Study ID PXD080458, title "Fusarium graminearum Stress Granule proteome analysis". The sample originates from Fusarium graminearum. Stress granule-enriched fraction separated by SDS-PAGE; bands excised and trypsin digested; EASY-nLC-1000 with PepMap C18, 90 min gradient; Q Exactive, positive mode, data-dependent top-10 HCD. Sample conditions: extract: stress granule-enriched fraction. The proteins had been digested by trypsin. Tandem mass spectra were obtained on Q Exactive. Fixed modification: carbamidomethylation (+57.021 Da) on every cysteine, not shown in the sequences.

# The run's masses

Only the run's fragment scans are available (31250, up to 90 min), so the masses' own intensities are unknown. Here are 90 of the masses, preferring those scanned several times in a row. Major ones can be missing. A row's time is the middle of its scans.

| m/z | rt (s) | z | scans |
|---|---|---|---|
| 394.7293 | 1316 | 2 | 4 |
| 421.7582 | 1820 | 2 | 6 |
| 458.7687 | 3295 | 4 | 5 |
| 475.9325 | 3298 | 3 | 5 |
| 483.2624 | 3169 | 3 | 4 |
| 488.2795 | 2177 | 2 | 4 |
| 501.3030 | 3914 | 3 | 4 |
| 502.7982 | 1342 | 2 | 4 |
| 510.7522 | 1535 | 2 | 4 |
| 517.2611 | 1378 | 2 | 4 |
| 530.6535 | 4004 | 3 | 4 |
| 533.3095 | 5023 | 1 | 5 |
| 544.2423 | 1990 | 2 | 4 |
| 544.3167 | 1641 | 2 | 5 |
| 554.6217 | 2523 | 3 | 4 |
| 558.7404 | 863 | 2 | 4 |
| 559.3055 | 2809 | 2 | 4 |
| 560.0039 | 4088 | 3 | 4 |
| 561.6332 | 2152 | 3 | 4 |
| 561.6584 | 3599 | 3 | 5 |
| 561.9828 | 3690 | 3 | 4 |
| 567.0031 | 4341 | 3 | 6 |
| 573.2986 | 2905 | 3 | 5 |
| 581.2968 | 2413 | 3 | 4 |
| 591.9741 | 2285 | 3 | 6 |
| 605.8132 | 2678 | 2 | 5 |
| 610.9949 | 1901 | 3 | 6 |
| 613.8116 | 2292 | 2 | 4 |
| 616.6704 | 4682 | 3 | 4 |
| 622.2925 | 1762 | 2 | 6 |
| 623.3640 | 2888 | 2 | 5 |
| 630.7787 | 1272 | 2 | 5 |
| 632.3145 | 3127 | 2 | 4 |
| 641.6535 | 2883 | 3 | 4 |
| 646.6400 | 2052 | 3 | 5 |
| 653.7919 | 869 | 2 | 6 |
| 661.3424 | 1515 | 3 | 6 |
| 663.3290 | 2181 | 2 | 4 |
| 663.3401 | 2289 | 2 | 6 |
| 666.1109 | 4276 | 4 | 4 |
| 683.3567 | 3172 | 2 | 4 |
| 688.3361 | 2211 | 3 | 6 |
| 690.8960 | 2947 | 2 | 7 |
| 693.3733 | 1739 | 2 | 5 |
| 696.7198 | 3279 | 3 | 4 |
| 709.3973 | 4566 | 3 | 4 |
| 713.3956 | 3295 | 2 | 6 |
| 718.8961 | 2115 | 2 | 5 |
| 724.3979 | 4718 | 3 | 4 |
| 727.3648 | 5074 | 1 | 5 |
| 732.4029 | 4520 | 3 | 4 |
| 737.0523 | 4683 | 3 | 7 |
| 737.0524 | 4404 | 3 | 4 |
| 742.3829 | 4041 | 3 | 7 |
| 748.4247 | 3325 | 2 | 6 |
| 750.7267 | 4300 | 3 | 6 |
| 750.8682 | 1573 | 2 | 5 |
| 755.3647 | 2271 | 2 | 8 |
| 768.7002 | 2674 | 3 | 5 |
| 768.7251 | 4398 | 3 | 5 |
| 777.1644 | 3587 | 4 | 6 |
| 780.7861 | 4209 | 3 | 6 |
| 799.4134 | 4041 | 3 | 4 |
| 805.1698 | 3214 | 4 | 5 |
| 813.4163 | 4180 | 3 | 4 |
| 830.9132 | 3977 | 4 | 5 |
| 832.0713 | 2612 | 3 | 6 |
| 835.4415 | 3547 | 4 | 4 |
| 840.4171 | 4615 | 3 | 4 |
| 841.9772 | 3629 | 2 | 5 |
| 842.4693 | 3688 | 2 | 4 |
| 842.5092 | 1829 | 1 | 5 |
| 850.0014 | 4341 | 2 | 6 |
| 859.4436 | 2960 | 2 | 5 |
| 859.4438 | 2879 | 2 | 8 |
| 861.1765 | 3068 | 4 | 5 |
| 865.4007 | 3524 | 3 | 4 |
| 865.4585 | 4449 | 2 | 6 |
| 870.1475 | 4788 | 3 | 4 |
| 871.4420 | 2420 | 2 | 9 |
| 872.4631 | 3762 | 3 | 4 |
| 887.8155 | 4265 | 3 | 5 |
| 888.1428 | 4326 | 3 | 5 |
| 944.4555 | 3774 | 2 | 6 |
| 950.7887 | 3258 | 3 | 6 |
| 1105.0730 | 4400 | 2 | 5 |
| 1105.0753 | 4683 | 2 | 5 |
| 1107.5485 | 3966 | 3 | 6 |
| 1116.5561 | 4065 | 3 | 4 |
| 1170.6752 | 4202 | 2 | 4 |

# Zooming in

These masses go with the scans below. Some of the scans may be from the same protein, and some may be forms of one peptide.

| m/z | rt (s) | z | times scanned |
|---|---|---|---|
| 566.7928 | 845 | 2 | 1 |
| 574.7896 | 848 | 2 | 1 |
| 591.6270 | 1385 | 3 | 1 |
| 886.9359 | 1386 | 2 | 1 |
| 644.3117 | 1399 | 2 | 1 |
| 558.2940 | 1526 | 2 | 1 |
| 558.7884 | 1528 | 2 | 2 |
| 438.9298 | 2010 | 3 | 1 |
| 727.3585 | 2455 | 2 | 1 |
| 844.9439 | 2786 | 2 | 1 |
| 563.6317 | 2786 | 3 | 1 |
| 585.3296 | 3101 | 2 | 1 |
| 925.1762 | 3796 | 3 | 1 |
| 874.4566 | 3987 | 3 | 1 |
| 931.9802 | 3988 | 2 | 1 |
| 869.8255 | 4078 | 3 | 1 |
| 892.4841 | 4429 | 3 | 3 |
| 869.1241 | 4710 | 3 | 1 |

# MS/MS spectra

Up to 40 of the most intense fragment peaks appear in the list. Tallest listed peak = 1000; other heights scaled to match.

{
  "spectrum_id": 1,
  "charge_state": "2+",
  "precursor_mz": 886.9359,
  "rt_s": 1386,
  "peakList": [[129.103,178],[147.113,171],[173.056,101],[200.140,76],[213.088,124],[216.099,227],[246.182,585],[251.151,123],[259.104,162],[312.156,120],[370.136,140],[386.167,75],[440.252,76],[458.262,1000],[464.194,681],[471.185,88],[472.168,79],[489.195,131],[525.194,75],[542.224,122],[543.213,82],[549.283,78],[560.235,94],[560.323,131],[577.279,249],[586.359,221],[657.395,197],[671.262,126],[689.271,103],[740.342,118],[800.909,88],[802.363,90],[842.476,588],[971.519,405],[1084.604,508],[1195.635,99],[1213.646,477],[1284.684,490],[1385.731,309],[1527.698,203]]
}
Annotated peaks:
y1 147.113
y2 246.182
y4 458.262
y5 586.359
y6 657.395
y8 842.476
y9 971.519
y10 1084.604
y11 1213.646
y12 1284.684
y13 1385.731
y15(2+) 800.909
b2 173.056
b5 489.195
b6 560.235
b7 689.271
b8 802.363
b15 1527.698
y1-H2O 129.103
y4-H2O 440.252
y11-H2O 1195.635
b4-H2O 370.136
b5-H2O 471.185
b5-NH3 472.168
b6-H2O 542.224
b7-H2O 671.262
AK internal 200.140
PD internal 213.088
SQ internal 216.099
PDV internal 312.156
EGQA internal 386.167
Top candidate: GDSQTAELEGQAKPDVK [99%]
Source protein: Band 7 domain-containing protein (FUG_LOCUS89535, A0A2H3H408, Gibberella zeae)

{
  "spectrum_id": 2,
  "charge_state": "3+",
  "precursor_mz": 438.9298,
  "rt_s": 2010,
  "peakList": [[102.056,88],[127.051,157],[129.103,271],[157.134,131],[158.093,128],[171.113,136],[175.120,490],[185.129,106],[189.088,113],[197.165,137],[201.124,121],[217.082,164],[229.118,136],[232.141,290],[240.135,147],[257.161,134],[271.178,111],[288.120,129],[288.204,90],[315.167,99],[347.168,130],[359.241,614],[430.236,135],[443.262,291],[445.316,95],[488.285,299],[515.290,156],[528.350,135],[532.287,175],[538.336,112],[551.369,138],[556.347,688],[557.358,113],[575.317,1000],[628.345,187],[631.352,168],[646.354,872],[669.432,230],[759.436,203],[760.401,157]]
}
Annotated peaks:
y1 175.120
y2 288.204
y3 359.241
y4 488.285
y5 575.317
y6 646.354
y7 759.436
b2 257.161
b4 443.262
b5 556.347
b6 669.432
y1-NH3 158.093
y2-NH3 271.178
y6-H2O 628.345
y6-NH3(2+) 315.167
b2-NH3 240.135
b5-H2O 538.336
a5 528.350
LA-CO internal 157.134
LA internal 185.129
SE-CO internal 189.088
SE internal 217.082
ASE internal 288.120
imm E 102.056
Top candidate: KQSVILASEALR [99%]
Source protein: Band 7 domain-containing protein (FUG_LOCUS89535, A0A2H3H408, Gibberella zeae)

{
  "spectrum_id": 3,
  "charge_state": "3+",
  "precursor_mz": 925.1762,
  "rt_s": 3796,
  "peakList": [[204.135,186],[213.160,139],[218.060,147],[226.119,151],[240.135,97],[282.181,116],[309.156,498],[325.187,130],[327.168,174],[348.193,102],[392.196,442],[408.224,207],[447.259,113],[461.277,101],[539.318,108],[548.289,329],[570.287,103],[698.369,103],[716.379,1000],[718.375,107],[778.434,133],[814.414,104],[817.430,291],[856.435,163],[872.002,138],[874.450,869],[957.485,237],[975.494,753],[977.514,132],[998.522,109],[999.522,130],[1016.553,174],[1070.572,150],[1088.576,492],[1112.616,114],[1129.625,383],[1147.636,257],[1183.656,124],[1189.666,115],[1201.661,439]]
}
Annotated peaks:
y2 204.135
y4 392.196
y6 548.289
y8 716.379
y9 817.430
y10 874.450
y11 975.494
y12 1088.576
y13 1201.661
b2 213.160
b4 447.259
b11 1147.636
y10-H2O 856.435
y11-H2O 957.485
y12-H2O 1070.572
y13-H2O 1183.656
b3-H2O 282.181
b10-H2O 1016.553
b11-H2O 1129.625
PAG internal 226.119
PAGV internal 325.187
PAGT internal 327.168
SFL internal 348.193
PAGTVI internal 539.318
Top candidate: LVSFLSQGTTLPAGTVIITGTPAGVGMGK [90%]
Source protein: Fumarylacetoacetase-like C-terminal domain-containing protein (MDCFG202_LOCUS218533, A0A2H3GB81, Gibberella zeae)

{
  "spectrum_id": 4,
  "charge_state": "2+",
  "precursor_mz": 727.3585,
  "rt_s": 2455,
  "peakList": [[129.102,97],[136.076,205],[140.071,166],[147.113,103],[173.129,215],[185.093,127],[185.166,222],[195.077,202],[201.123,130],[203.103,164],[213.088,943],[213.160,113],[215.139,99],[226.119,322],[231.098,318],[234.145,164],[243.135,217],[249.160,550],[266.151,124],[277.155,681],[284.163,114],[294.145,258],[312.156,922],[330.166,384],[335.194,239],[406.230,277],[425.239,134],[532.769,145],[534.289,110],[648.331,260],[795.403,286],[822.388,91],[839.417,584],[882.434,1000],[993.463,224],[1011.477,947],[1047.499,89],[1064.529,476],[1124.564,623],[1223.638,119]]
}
Annotated peaks:
y1 147.113
y2 234.145
y3 335.194
y4 406.230
y5 534.289
y6 648.331
y7 795.403
y8 882.434
y9 1011.477
y10 1124.564
y11 1223.638
b2 231.098
b3 330.166
y1-H2O 129.102
y9-H2O 993.463
b2-H2O 213.088
b3-H2O 312.156
b4-H2O 425.239
a2 203.103
TV-CO internal 173.129
VL-CO internal 185.166
TV internal 201.123
VL internal 213.160
LE-CO internal 215.139
LE internal 243.135
Top candidate: ETVLESFNQATSK [99%]
Source protein: Band 7 domain-containing protein (FUG_LOCUS89535, A0A2H3H408, Gibberella zeae)

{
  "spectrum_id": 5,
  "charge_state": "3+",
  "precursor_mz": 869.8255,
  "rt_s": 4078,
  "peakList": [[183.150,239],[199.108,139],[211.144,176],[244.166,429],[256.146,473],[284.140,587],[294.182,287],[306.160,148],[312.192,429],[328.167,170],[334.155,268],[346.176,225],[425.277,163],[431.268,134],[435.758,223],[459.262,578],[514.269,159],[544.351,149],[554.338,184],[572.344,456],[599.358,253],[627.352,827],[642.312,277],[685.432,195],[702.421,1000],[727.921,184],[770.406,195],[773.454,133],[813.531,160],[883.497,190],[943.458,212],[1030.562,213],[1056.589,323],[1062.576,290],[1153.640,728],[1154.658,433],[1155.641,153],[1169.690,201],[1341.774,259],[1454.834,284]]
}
Annotated peaks:
y2 244.166
y6 702.421
y7 773.454
y8(2+) 435.758
y9 1056.589
y10 1153.640
b2 211.144
b3 312.192
b4 425.277
b5 572.344
b6 685.432
b7 813.531
b11 1169.690
b14 1454.834
b14(2+) 727.921
b3-H2O 294.182
b5-H2O 554.338
a2 183.150
a5 544.351
PT internal 199.108
PW-CO internal 256.146
PW internal 284.140
PTF-H2O internal 328.167
PTF internal 346.176
PTLF internal 459.262
PAPTF internal 514.269
PAPTFL internal 627.352
Top candidate: IPTLFLKPSTALGDPWPAPTFLPK [98%]
Source protein: Fumarylacetoacetase-like C-terminal domain-containing protein (MDCFG202_LOCUS218533, A0A2H3GB81, Gibberella zeae)

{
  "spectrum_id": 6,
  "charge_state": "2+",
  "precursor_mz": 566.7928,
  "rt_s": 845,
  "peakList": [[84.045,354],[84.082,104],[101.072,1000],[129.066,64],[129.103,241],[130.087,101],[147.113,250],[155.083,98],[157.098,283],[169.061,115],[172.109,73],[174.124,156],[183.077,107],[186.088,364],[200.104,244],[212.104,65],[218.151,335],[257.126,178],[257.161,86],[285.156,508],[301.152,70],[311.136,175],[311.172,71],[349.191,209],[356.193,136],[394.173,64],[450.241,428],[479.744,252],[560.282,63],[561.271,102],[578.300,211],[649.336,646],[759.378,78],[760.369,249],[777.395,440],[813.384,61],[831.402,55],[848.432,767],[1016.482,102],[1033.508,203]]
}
Annotated peaks:
y1 147.113
y2 218.151
y3 349.191
y4 450.241
y5 578.300
y6 649.336
y7 777.395
y8 848.432
y10 1033.508
b2 157.098
b3 285.156
b4 356.193
y1-NH3 130.087
y5-NH3 561.271
y7-H2O 759.378
y7-NH3 760.369
y8-NH3 831.402
y9-H2O(2+) 479.744
y10-NH3 1016.482
a2 129.103
a3 257.161
QA-CO internal 172.109
GQ internal 186.088
QA internal 200.104
GQA internal 257.126
AQT internal 301.152
imm Q-NH3 84.045
imm K-NH3 84.082
imm Q 101.072
Top candidate: VGQAQAQTMAK [99%]
Source protein: Band 7 domain-containing protein (FUG_LOCUS89535, A0A2H3H408, Gibberella zeae)

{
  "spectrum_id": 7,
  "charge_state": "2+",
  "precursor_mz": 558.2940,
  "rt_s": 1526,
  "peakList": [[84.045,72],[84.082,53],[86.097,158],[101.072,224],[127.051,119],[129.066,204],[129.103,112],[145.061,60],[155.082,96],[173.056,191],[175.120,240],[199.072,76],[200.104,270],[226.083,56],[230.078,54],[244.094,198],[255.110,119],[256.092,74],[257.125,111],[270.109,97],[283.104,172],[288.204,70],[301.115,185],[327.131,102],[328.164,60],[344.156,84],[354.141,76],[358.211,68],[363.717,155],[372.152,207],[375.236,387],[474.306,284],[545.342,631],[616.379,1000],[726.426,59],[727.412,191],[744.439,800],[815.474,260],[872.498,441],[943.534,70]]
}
Annotated peaks:
y1 175.120
y2 288.204
y3 375.236
y4 474.306
y5 545.342
y6 616.379
y7 744.439
y8 815.474
y9 872.498
y10 943.534
b2 173.056
b3 244.094
b4 301.115
b5 372.152
y3-NH3 358.211
y7-H2O 726.426
y7-NH3 727.412
y7-H2O(2+) 363.717
b3-H2O 226.083
b4-H2O 283.104
b5-H2O 354.141
a2 145.061
a5 344.156
AG internal 129.066
AQ internal 200.104
GAQ internal 257.125
AGAQ internal 328.164
imm Q-NH3 84.045
imm L/I 86.097
imm Q 101.072
Top candidate: GDAGAQAAVSLR [99%]
Source protein: Band 7 domain-containing protein (FUG_LOCUS89535, A0A2H3H408, Gibberella zeae)

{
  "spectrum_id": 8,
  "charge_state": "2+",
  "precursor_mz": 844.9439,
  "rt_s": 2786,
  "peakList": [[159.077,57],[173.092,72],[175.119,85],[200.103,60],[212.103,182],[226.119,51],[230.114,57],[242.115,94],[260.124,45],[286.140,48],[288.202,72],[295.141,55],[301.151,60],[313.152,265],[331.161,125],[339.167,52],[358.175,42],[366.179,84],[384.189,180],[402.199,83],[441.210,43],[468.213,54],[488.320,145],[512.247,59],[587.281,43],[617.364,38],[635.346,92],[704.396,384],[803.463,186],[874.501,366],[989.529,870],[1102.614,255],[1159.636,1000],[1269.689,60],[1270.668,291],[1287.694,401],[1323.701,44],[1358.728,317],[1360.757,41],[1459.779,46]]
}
Annotated peaks:
y1 175.119
y2 288.202
y4 488.320
y5 617.364
y6 704.396
y7 803.463
y8 874.501
y9 989.529
y10 1102.614
y11 1159.636
y12 1287.694
y13 1358.728
y14 1459.779
b2 159.077
b3 230.114
b4 331.161
b5 402.199
b7 587.281
y12-H2O 1269.689
y12-NH3 1270.668
y12-H2O(2+) 635.346
b3-H2O 212.103
b4-H2O 313.152
b5-H2O 384.189
b6-H2O 512.247
AT internal 173.092
AQ internal 200.103
SAT-H2O internal 242.115
SAT internal 260.124
GID internal 286.140
TAQ internal 301.151
TAQG internal 358.175
Top candidate: ASATAQGIDAVSESIIR [99%]
Source protein: Band 7 domain-containing protein (FUG_LOCUS89535, A0A2H3H408, Gibberella zeae)

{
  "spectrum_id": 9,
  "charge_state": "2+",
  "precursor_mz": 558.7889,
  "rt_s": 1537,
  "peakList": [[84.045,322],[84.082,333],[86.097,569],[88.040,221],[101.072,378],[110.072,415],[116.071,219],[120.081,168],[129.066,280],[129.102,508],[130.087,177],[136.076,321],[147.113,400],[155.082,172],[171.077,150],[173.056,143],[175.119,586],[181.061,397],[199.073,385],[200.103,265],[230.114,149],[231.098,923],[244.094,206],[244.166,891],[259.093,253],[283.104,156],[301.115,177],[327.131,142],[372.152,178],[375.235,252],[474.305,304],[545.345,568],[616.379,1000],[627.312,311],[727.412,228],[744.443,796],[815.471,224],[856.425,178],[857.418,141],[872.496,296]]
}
Annotated peaks:
y1 175.119
y3 375.235
y4 474.305
y5 545.345
y6 616.379
y7 744.443
y8 815.471
y9 872.496
b2 173.056
b3 244.094
b4 301.115
b5 372.152
y7-NH3 727.412
b4-H2O 283.104
AG internal 129.066
AQ internal 200.103
imm Q-NH3 84.045
imm L/I 86.097
imm D 88.040
imm Q 101.072
Top candidate: GDAGAQAAVSLR at M+1 [90%]
Source protein: Band 7 domain-containing protein (FUG_LOCUS89535, A0A2H3H408, Gibberella zeae)

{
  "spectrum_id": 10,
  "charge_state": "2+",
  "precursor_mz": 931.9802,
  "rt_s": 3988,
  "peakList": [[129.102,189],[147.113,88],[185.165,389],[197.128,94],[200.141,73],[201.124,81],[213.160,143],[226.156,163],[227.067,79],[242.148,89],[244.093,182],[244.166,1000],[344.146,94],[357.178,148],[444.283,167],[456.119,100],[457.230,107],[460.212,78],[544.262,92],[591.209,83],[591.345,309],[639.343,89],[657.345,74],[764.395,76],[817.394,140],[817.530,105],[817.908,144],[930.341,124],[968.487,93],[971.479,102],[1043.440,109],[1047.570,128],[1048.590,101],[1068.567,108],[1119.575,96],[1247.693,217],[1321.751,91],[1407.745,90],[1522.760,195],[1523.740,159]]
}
Annotated peaks:
y1 147.113
y2 244.166
y4 444.283
y5 591.345
y7 817.530
y9 1047.570
y11 1247.693
y12 1407.745
y13 1522.760
b2 213.160
y1-H2O 129.102
y2-H2O 226.156
y14-NH3(2+) 817.394
a2 185.165
SL internal 201.124
LQ internal 242.148
QD internal 244.093
LDD internal 344.146
LQD internal 357.178
LDDL internal 457.230
Top candidate: VLQDCSLDDLIFSIPK [99%]
Source protein: Fumarylacetoacetase-like C-terminal domain-containing protein (MDCFG202_LOCUS218533, A0A2H3GB81, Gibberella zeae)

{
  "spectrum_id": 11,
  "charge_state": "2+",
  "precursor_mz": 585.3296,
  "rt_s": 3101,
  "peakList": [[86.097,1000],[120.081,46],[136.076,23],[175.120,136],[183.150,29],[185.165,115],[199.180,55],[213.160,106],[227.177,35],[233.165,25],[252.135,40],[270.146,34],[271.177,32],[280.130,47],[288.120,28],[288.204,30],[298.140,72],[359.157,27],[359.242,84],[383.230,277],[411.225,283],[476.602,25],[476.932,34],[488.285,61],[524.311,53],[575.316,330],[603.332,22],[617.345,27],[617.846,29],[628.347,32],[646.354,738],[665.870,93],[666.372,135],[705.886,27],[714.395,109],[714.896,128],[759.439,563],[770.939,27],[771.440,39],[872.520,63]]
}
Compared with scan 2, this peptide measures about 145.12 Da lighter. Shared peaks include that scan's y1, y2, y3, y4, y5, y6 and y7. Shifted by that mass: that scan's b4 to 298.140 (b3 here), b5 to 411.225 (b4 here), b6 to 524.311 (b5 here).
Annotated peaks:
y1 175.120
y2 288.204
y3 359.242
y4 488.285
y5 575.316
y6 646.354
y7 759.439
y8 872.520
b3 298.140
b4 411.225
b5 524.311
y2-NH3 271.177
y6-H2O 628.347
b3-H2O 280.130
a3 270.146
a4 383.230
VI-CO internal 185.165
IL-CO internal 199.180
VI internal 213.160
IL internal 227.177
ASE internal 288.120
ASEA internal 359.157
imm L/I 86.097
Top candidate: (pyro)-QSVILASEALR [99%]
Source protein: Band 7 domain-containing protein (FUG_LOCUS89535, A0A2H3H408, Gibberella zeae)

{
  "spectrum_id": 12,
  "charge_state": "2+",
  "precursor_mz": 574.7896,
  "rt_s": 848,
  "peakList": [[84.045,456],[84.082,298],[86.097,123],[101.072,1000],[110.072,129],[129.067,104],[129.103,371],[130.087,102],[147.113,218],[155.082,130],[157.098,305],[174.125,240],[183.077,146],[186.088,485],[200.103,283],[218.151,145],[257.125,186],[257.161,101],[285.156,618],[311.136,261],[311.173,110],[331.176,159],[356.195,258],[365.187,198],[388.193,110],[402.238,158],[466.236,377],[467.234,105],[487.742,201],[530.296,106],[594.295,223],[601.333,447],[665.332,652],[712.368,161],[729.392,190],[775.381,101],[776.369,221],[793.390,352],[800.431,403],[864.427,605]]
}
Against scan 6, this peptide measures about 15.99 Da heavier. The peaks in common include that scan's b2, b3, b4, y1 and y2. Shifted by that mass: scan 6's y3 to 365.187, y4 to 466.236, y5 to 594.295, y6 to 665.332, y7 to 793.390.
Annotated peaks:
y1 147.113
y2 218.151
y3 365.187
y4 466.236
y5 594.295
y6 665.332
y7 793.390
y8 864.427
b2 157.098
b3 285.156
b4 356.195
y1-NH3 130.087
y4-CH4SO 402.238
y5-CH4SO 530.296
y6-CH4SO 601.333
y7-CH4SO 729.392
y7-H2O 775.381
y7-NH3 776.369
y7-H2O(2+) 388.193
y8-CH4SO 800.431
y9-H2O(2+) 487.742
a2 129.103
a3 257.161
GQ internal 186.088
QA internal 200.103
GQA internal 257.125
imm Q-NH3 84.045
imm K-NH3 84.082
imm Q 101.072
Top candidate: VGQAQAQTM(ox)AK [99%]
Source protein: Band 7 domain-containing protein (FUG_LOCUS89535, A0A2H3H408, Gibberella zeae)

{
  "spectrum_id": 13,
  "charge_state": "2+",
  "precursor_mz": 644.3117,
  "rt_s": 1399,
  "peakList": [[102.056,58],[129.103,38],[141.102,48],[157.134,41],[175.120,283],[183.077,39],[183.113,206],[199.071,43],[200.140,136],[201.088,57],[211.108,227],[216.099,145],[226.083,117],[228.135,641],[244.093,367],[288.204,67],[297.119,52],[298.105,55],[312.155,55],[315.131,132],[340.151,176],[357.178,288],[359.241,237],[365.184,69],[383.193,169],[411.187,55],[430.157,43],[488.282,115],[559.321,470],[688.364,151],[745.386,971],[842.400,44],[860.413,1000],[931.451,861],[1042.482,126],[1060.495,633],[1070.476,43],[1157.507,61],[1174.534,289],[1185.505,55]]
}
Annotated peaks:
y1 175.120
y2 288.204
y3 359.241
y4 488.282
y5 559.321
y6 688.364
y7 745.386
y8 860.413
y9 931.451
y10 1060.495
y11 1174.534
b2 228.135
b3 357.178
y8-H2O 842.400
y10-H2O 1042.482
y11-NH3 1157.507
b2-NH3 211.108
b3-NH3 340.151
b4-NH3 411.187
a2 200.140
EA-H2O internal 183.077
EA internal 201.088
NE-CO internal 216.099
NE-H2O internal 226.083
NE internal 244.093
NEA-H2O internal 297.119
NEA internal 315.131
NEAD internal 430.157
imm E 102.056
Top candidate: INEADGEAEAIR [99%]
Source protein: Band 7 domain-containing protein (FUG_LOCUS89535, A0A2H3H408, Gibberella zeae)

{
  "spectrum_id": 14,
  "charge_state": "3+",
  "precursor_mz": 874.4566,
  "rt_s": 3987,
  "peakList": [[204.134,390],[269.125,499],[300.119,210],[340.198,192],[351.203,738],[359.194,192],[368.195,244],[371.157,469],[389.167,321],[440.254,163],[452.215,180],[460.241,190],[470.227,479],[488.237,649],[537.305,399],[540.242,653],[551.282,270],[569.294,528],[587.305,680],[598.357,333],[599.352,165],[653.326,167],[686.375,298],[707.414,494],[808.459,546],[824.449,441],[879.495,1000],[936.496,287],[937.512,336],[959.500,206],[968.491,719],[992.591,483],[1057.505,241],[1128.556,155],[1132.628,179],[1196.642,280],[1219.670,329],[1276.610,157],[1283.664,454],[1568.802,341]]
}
Annotated peaks:
y2 204.134
y3 351.203
y5 537.305
y7 707.414
y8 808.459
y9 879.495
y9(2+) 440.254
y10 992.591
y12 1196.642
y13 1283.664
y16 1568.802
y20(2+) 968.491
b4 389.167
b5 488.237
b6 587.305
b7 686.375
y13-CH4SO 1219.670
y20-CH4SO(2+) 936.496
y20-H2O(2+) 959.500
b3-H2O 300.119
b4-H2O 371.157
b5-H2O 470.227
b6-H2O 569.294
a5 460.241
PGN internal 269.125
STAV internal 359.194
VPGN internal 368.195
PGNVGD internal 540.242
Top candidate: ESTAVVVPGNVGDISGM(ox)IATGLSVFGK [99%]
Source protein: Band 7 domain-containing protein (FUG_LOCUS89535, A0A2H3H408, Gibberella zeae)

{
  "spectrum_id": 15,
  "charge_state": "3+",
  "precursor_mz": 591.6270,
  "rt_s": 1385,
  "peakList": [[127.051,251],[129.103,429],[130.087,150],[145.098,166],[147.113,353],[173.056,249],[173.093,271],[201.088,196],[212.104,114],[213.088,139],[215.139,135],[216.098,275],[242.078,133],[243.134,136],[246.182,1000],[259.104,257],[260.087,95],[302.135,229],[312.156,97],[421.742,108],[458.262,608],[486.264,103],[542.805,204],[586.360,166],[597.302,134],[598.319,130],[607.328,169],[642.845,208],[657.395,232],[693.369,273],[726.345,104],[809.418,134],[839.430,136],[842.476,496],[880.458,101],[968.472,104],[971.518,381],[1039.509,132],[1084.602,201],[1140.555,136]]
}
The same neutral mass as scan 1, in a different charge state and at about the same time. The peaks in common include that scan's y1, y2, y4, y5, y6, y8, y9 and y10.
Annotated peaks:
y1 147.113
y2 246.182
y4 458.262
y5 586.360
y6 657.395
y8 842.476
y8(2+) 421.742
y9 971.518
y9(2+) 486.264
y10 1084.602
y10(2+) 542.805
y11(2+) 607.328
y12(2+) 642.845
y13(2+) 693.369
b2 173.056
b3 260.087
y1-H2O 129.103
y1-NH3 130.087
y11-H2O(2+) 598.319
b3-H2O 242.078
TA-CO internal 145.098
TA internal 173.093
AE internal 201.088
PD internal 213.088
EL-CO internal 215.139
SQ internal 216.098
EL internal 243.134
TAE internal 302.135
PDV internal 312.156
Top candidate: GDSQTAELEGQAKPDVK [99%]
Source protein: Band 7 domain-containing protein (FUG_LOCUS89535, A0A2H3H408, Gibberella zeae)

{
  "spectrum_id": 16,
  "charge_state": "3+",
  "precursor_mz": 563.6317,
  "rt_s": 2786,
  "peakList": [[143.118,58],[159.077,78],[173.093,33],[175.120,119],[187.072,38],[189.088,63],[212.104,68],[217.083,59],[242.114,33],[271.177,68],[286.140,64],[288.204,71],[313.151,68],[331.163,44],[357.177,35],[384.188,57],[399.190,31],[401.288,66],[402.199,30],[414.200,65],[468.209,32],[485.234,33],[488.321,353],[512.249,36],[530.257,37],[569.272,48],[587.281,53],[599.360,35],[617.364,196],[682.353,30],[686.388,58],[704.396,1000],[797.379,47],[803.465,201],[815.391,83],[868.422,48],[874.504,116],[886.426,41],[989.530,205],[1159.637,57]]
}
Same neutral mass as scan 8, at another charge and at about the same time. The peaks in common include that scan's y2, y4, y5, y6, y7, y8, y9 and y11.
Annotated peaks:
y1 175.120
y2 288.204
y3 401.288
y4 488.321
y5 617.364
y6 704.396
y7 803.465
y8 874.504
y9 989.530
y11 1159.637
b2 159.077
b4 331.163
b5 402.199
b6 530.257
b7 587.281
b9 815.391
b10 886.426
y2-NH3 271.177
y6-H2O 686.388
b3-H2O 212.104
b4-H2O 313.151
b5-H2O 384.188
b6-H2O 512.249
b7-H2O 569.272
b8-H2O 682.353
b9-H2O 797.379
b10-H2O 868.422
AT internal 173.093
DA internal 187.072
SE-CO internal 189.088
SE internal 217.083
GID internal 286.140
GIDA internal 357.177
QGID internal 414.200
Top candidate: ASATAQGIDAVSESIIR [99%]
Source protein: Band 7 domain-containing protein (FUG_LOCUS89535, A0A2H3H408, Gibberella zeae)

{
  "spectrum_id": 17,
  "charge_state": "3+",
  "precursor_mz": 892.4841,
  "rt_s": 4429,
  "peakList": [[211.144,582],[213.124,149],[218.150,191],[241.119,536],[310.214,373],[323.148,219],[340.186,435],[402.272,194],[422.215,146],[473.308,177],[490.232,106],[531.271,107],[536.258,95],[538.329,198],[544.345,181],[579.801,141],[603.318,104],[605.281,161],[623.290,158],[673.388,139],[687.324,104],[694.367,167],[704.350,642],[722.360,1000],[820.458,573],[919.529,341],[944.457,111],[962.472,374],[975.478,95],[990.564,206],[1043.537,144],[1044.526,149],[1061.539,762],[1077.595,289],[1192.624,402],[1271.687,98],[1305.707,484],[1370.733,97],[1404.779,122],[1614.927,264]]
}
Annotated peaks: nothing assigned
Top candidate: unknown

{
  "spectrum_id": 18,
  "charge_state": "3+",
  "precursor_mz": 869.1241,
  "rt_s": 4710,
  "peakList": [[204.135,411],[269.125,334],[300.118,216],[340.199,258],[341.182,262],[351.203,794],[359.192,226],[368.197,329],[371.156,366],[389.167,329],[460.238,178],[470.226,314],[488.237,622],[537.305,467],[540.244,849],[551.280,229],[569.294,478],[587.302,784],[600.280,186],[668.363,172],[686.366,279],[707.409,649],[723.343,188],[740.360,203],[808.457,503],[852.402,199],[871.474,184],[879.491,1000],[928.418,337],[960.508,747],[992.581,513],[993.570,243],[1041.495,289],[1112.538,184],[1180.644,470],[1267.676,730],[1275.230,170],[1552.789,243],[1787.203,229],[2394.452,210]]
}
Compared with scan 14, the neutral mass is about 16.00 Da lighter. Shared peaks include that scan's b7, y2, y3, y5, y7, y8, y9 and y10. Moved by the same mass, divided by the ion's charge: scan 14's y12 to 1180.644, y13 to 1267.676, y16 to 1552.789, y20(2+) to 960.508.
Annotated peaks:
y2 204.135
y3 351.203
y5 537.305
y7 707.409
y8 808.457
y9 879.491
y10 992.581
y12 1180.644
y13 1267.676
y16 1552.789
y20(2+) 960.508
b4 389.167
b5 488.237
b6 587.302
b7 686.366
b3-H2O 300.118
b4-H2O 371.156
b5-H2O 470.226
b6-H2O 569.294
b7-H2O 668.363
a5 460.238
PGN internal 269.125
STAV internal 359.192
PGNVGD internal 540.244
Top candidate: ESTAVVVPGNVGDISGMIATGLSVFGK [99%]
Source protein: Band 7 domain-containing protein (FUG_LOCUS89535, A0A2H3H408, Gibberella zeae)

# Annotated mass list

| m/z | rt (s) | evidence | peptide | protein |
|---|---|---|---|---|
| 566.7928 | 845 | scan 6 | VGQAQAQTMAK | Band 7 domain-containing protein (A0A2H3H408) |
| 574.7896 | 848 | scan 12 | VGQAQAQTM(ox)AK | Band 7 domain-containing protein (A0A2H3H408) |
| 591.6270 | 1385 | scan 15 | GDSQTAELEGQAKPDVK | Band 7 domain-containing protein (A0A2H3H408) |
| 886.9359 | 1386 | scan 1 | GDSQTAELEGQAKPDVK | Band 7 domain-containing protein (A0A2H3H408) |
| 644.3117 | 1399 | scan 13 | INEADGEAEAIR | Band 7 domain-containing protein (A0A2H3H408) |
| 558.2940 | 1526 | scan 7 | GDAGAQAAVSLR | Band 7 domain-containing protein (A0A2H3H408) |
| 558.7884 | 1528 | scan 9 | GDAGAQAAVSLR at M+1 | Band 7 domain-containing protein (A0A2H3H408) |
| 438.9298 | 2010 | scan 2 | KQSVILASEALR | Band 7 domain-containing protein (A0A2H3H408) |
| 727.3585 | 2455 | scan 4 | ETVLESFNQATSK | Band 7 domain-containing protein (A0A2H3H408) |
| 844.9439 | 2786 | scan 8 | ASATAQGIDAVSESIIR | Band 7 domain-containing protein (A0A2H3H408) |
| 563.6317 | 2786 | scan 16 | ASATAQGIDAVSESIIR | Band 7 domain-containing protein (A0A2H3H408) |
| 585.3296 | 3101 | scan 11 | (pyro)-QSVILASEALR | Band 7 domain-containing protein (A0A2H3H408) |
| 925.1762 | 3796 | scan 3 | LVSFLSQGTTLPAGTVIITGTPAGVGMGK | Fumarylacetoacetase-like C-terminal domain-containing protein (A0A2H3GB81) |
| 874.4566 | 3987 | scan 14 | ESTAVVVPGNVGDISGM(ox)IATGLSVFGK | Band 7 domain-containing protein (A0A2H3H408) |
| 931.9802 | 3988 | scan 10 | VLQDCSLDDLIFSIPK | Fumarylacetoacetase-like C-terminal domain-containing protein (A0A2H3GB81) |
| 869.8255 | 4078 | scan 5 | IPTLFLKPSTALGDPWPAPTFLPK | Fumarylacetoacetase-like C-terminal domain-containing protein (A0A2H3GB81) |
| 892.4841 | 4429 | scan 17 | not assigned | - |
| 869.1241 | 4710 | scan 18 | ESTAVVVPGNVGDISGMIATGLSVFGK | Band 7 domain-containing protein (A0A2H3H408) |

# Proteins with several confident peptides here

- Scans 1, 2, 4, 6, 7, 8, 9, 11, 12, 13, 14, 15, 16 and 18: 9 peptides of Band 7 domain-containing protein (FUG_LOCUS89535, A0A2H3H408, Gibberella zeae). These scans cover residues 254-265, 269-280, 283-311, 326-363 and 370-399 of its 400 residues.
- Scans 3, 5 and 10: 3 peptides of Fumarylacetoacetase-like C-terminal domain-containing protein (MDCFG202_LOCUS218533, A0A2H3GB81, Gibberella zeae). These scans cover residues 102-125 and 218-262 of its 292 residues.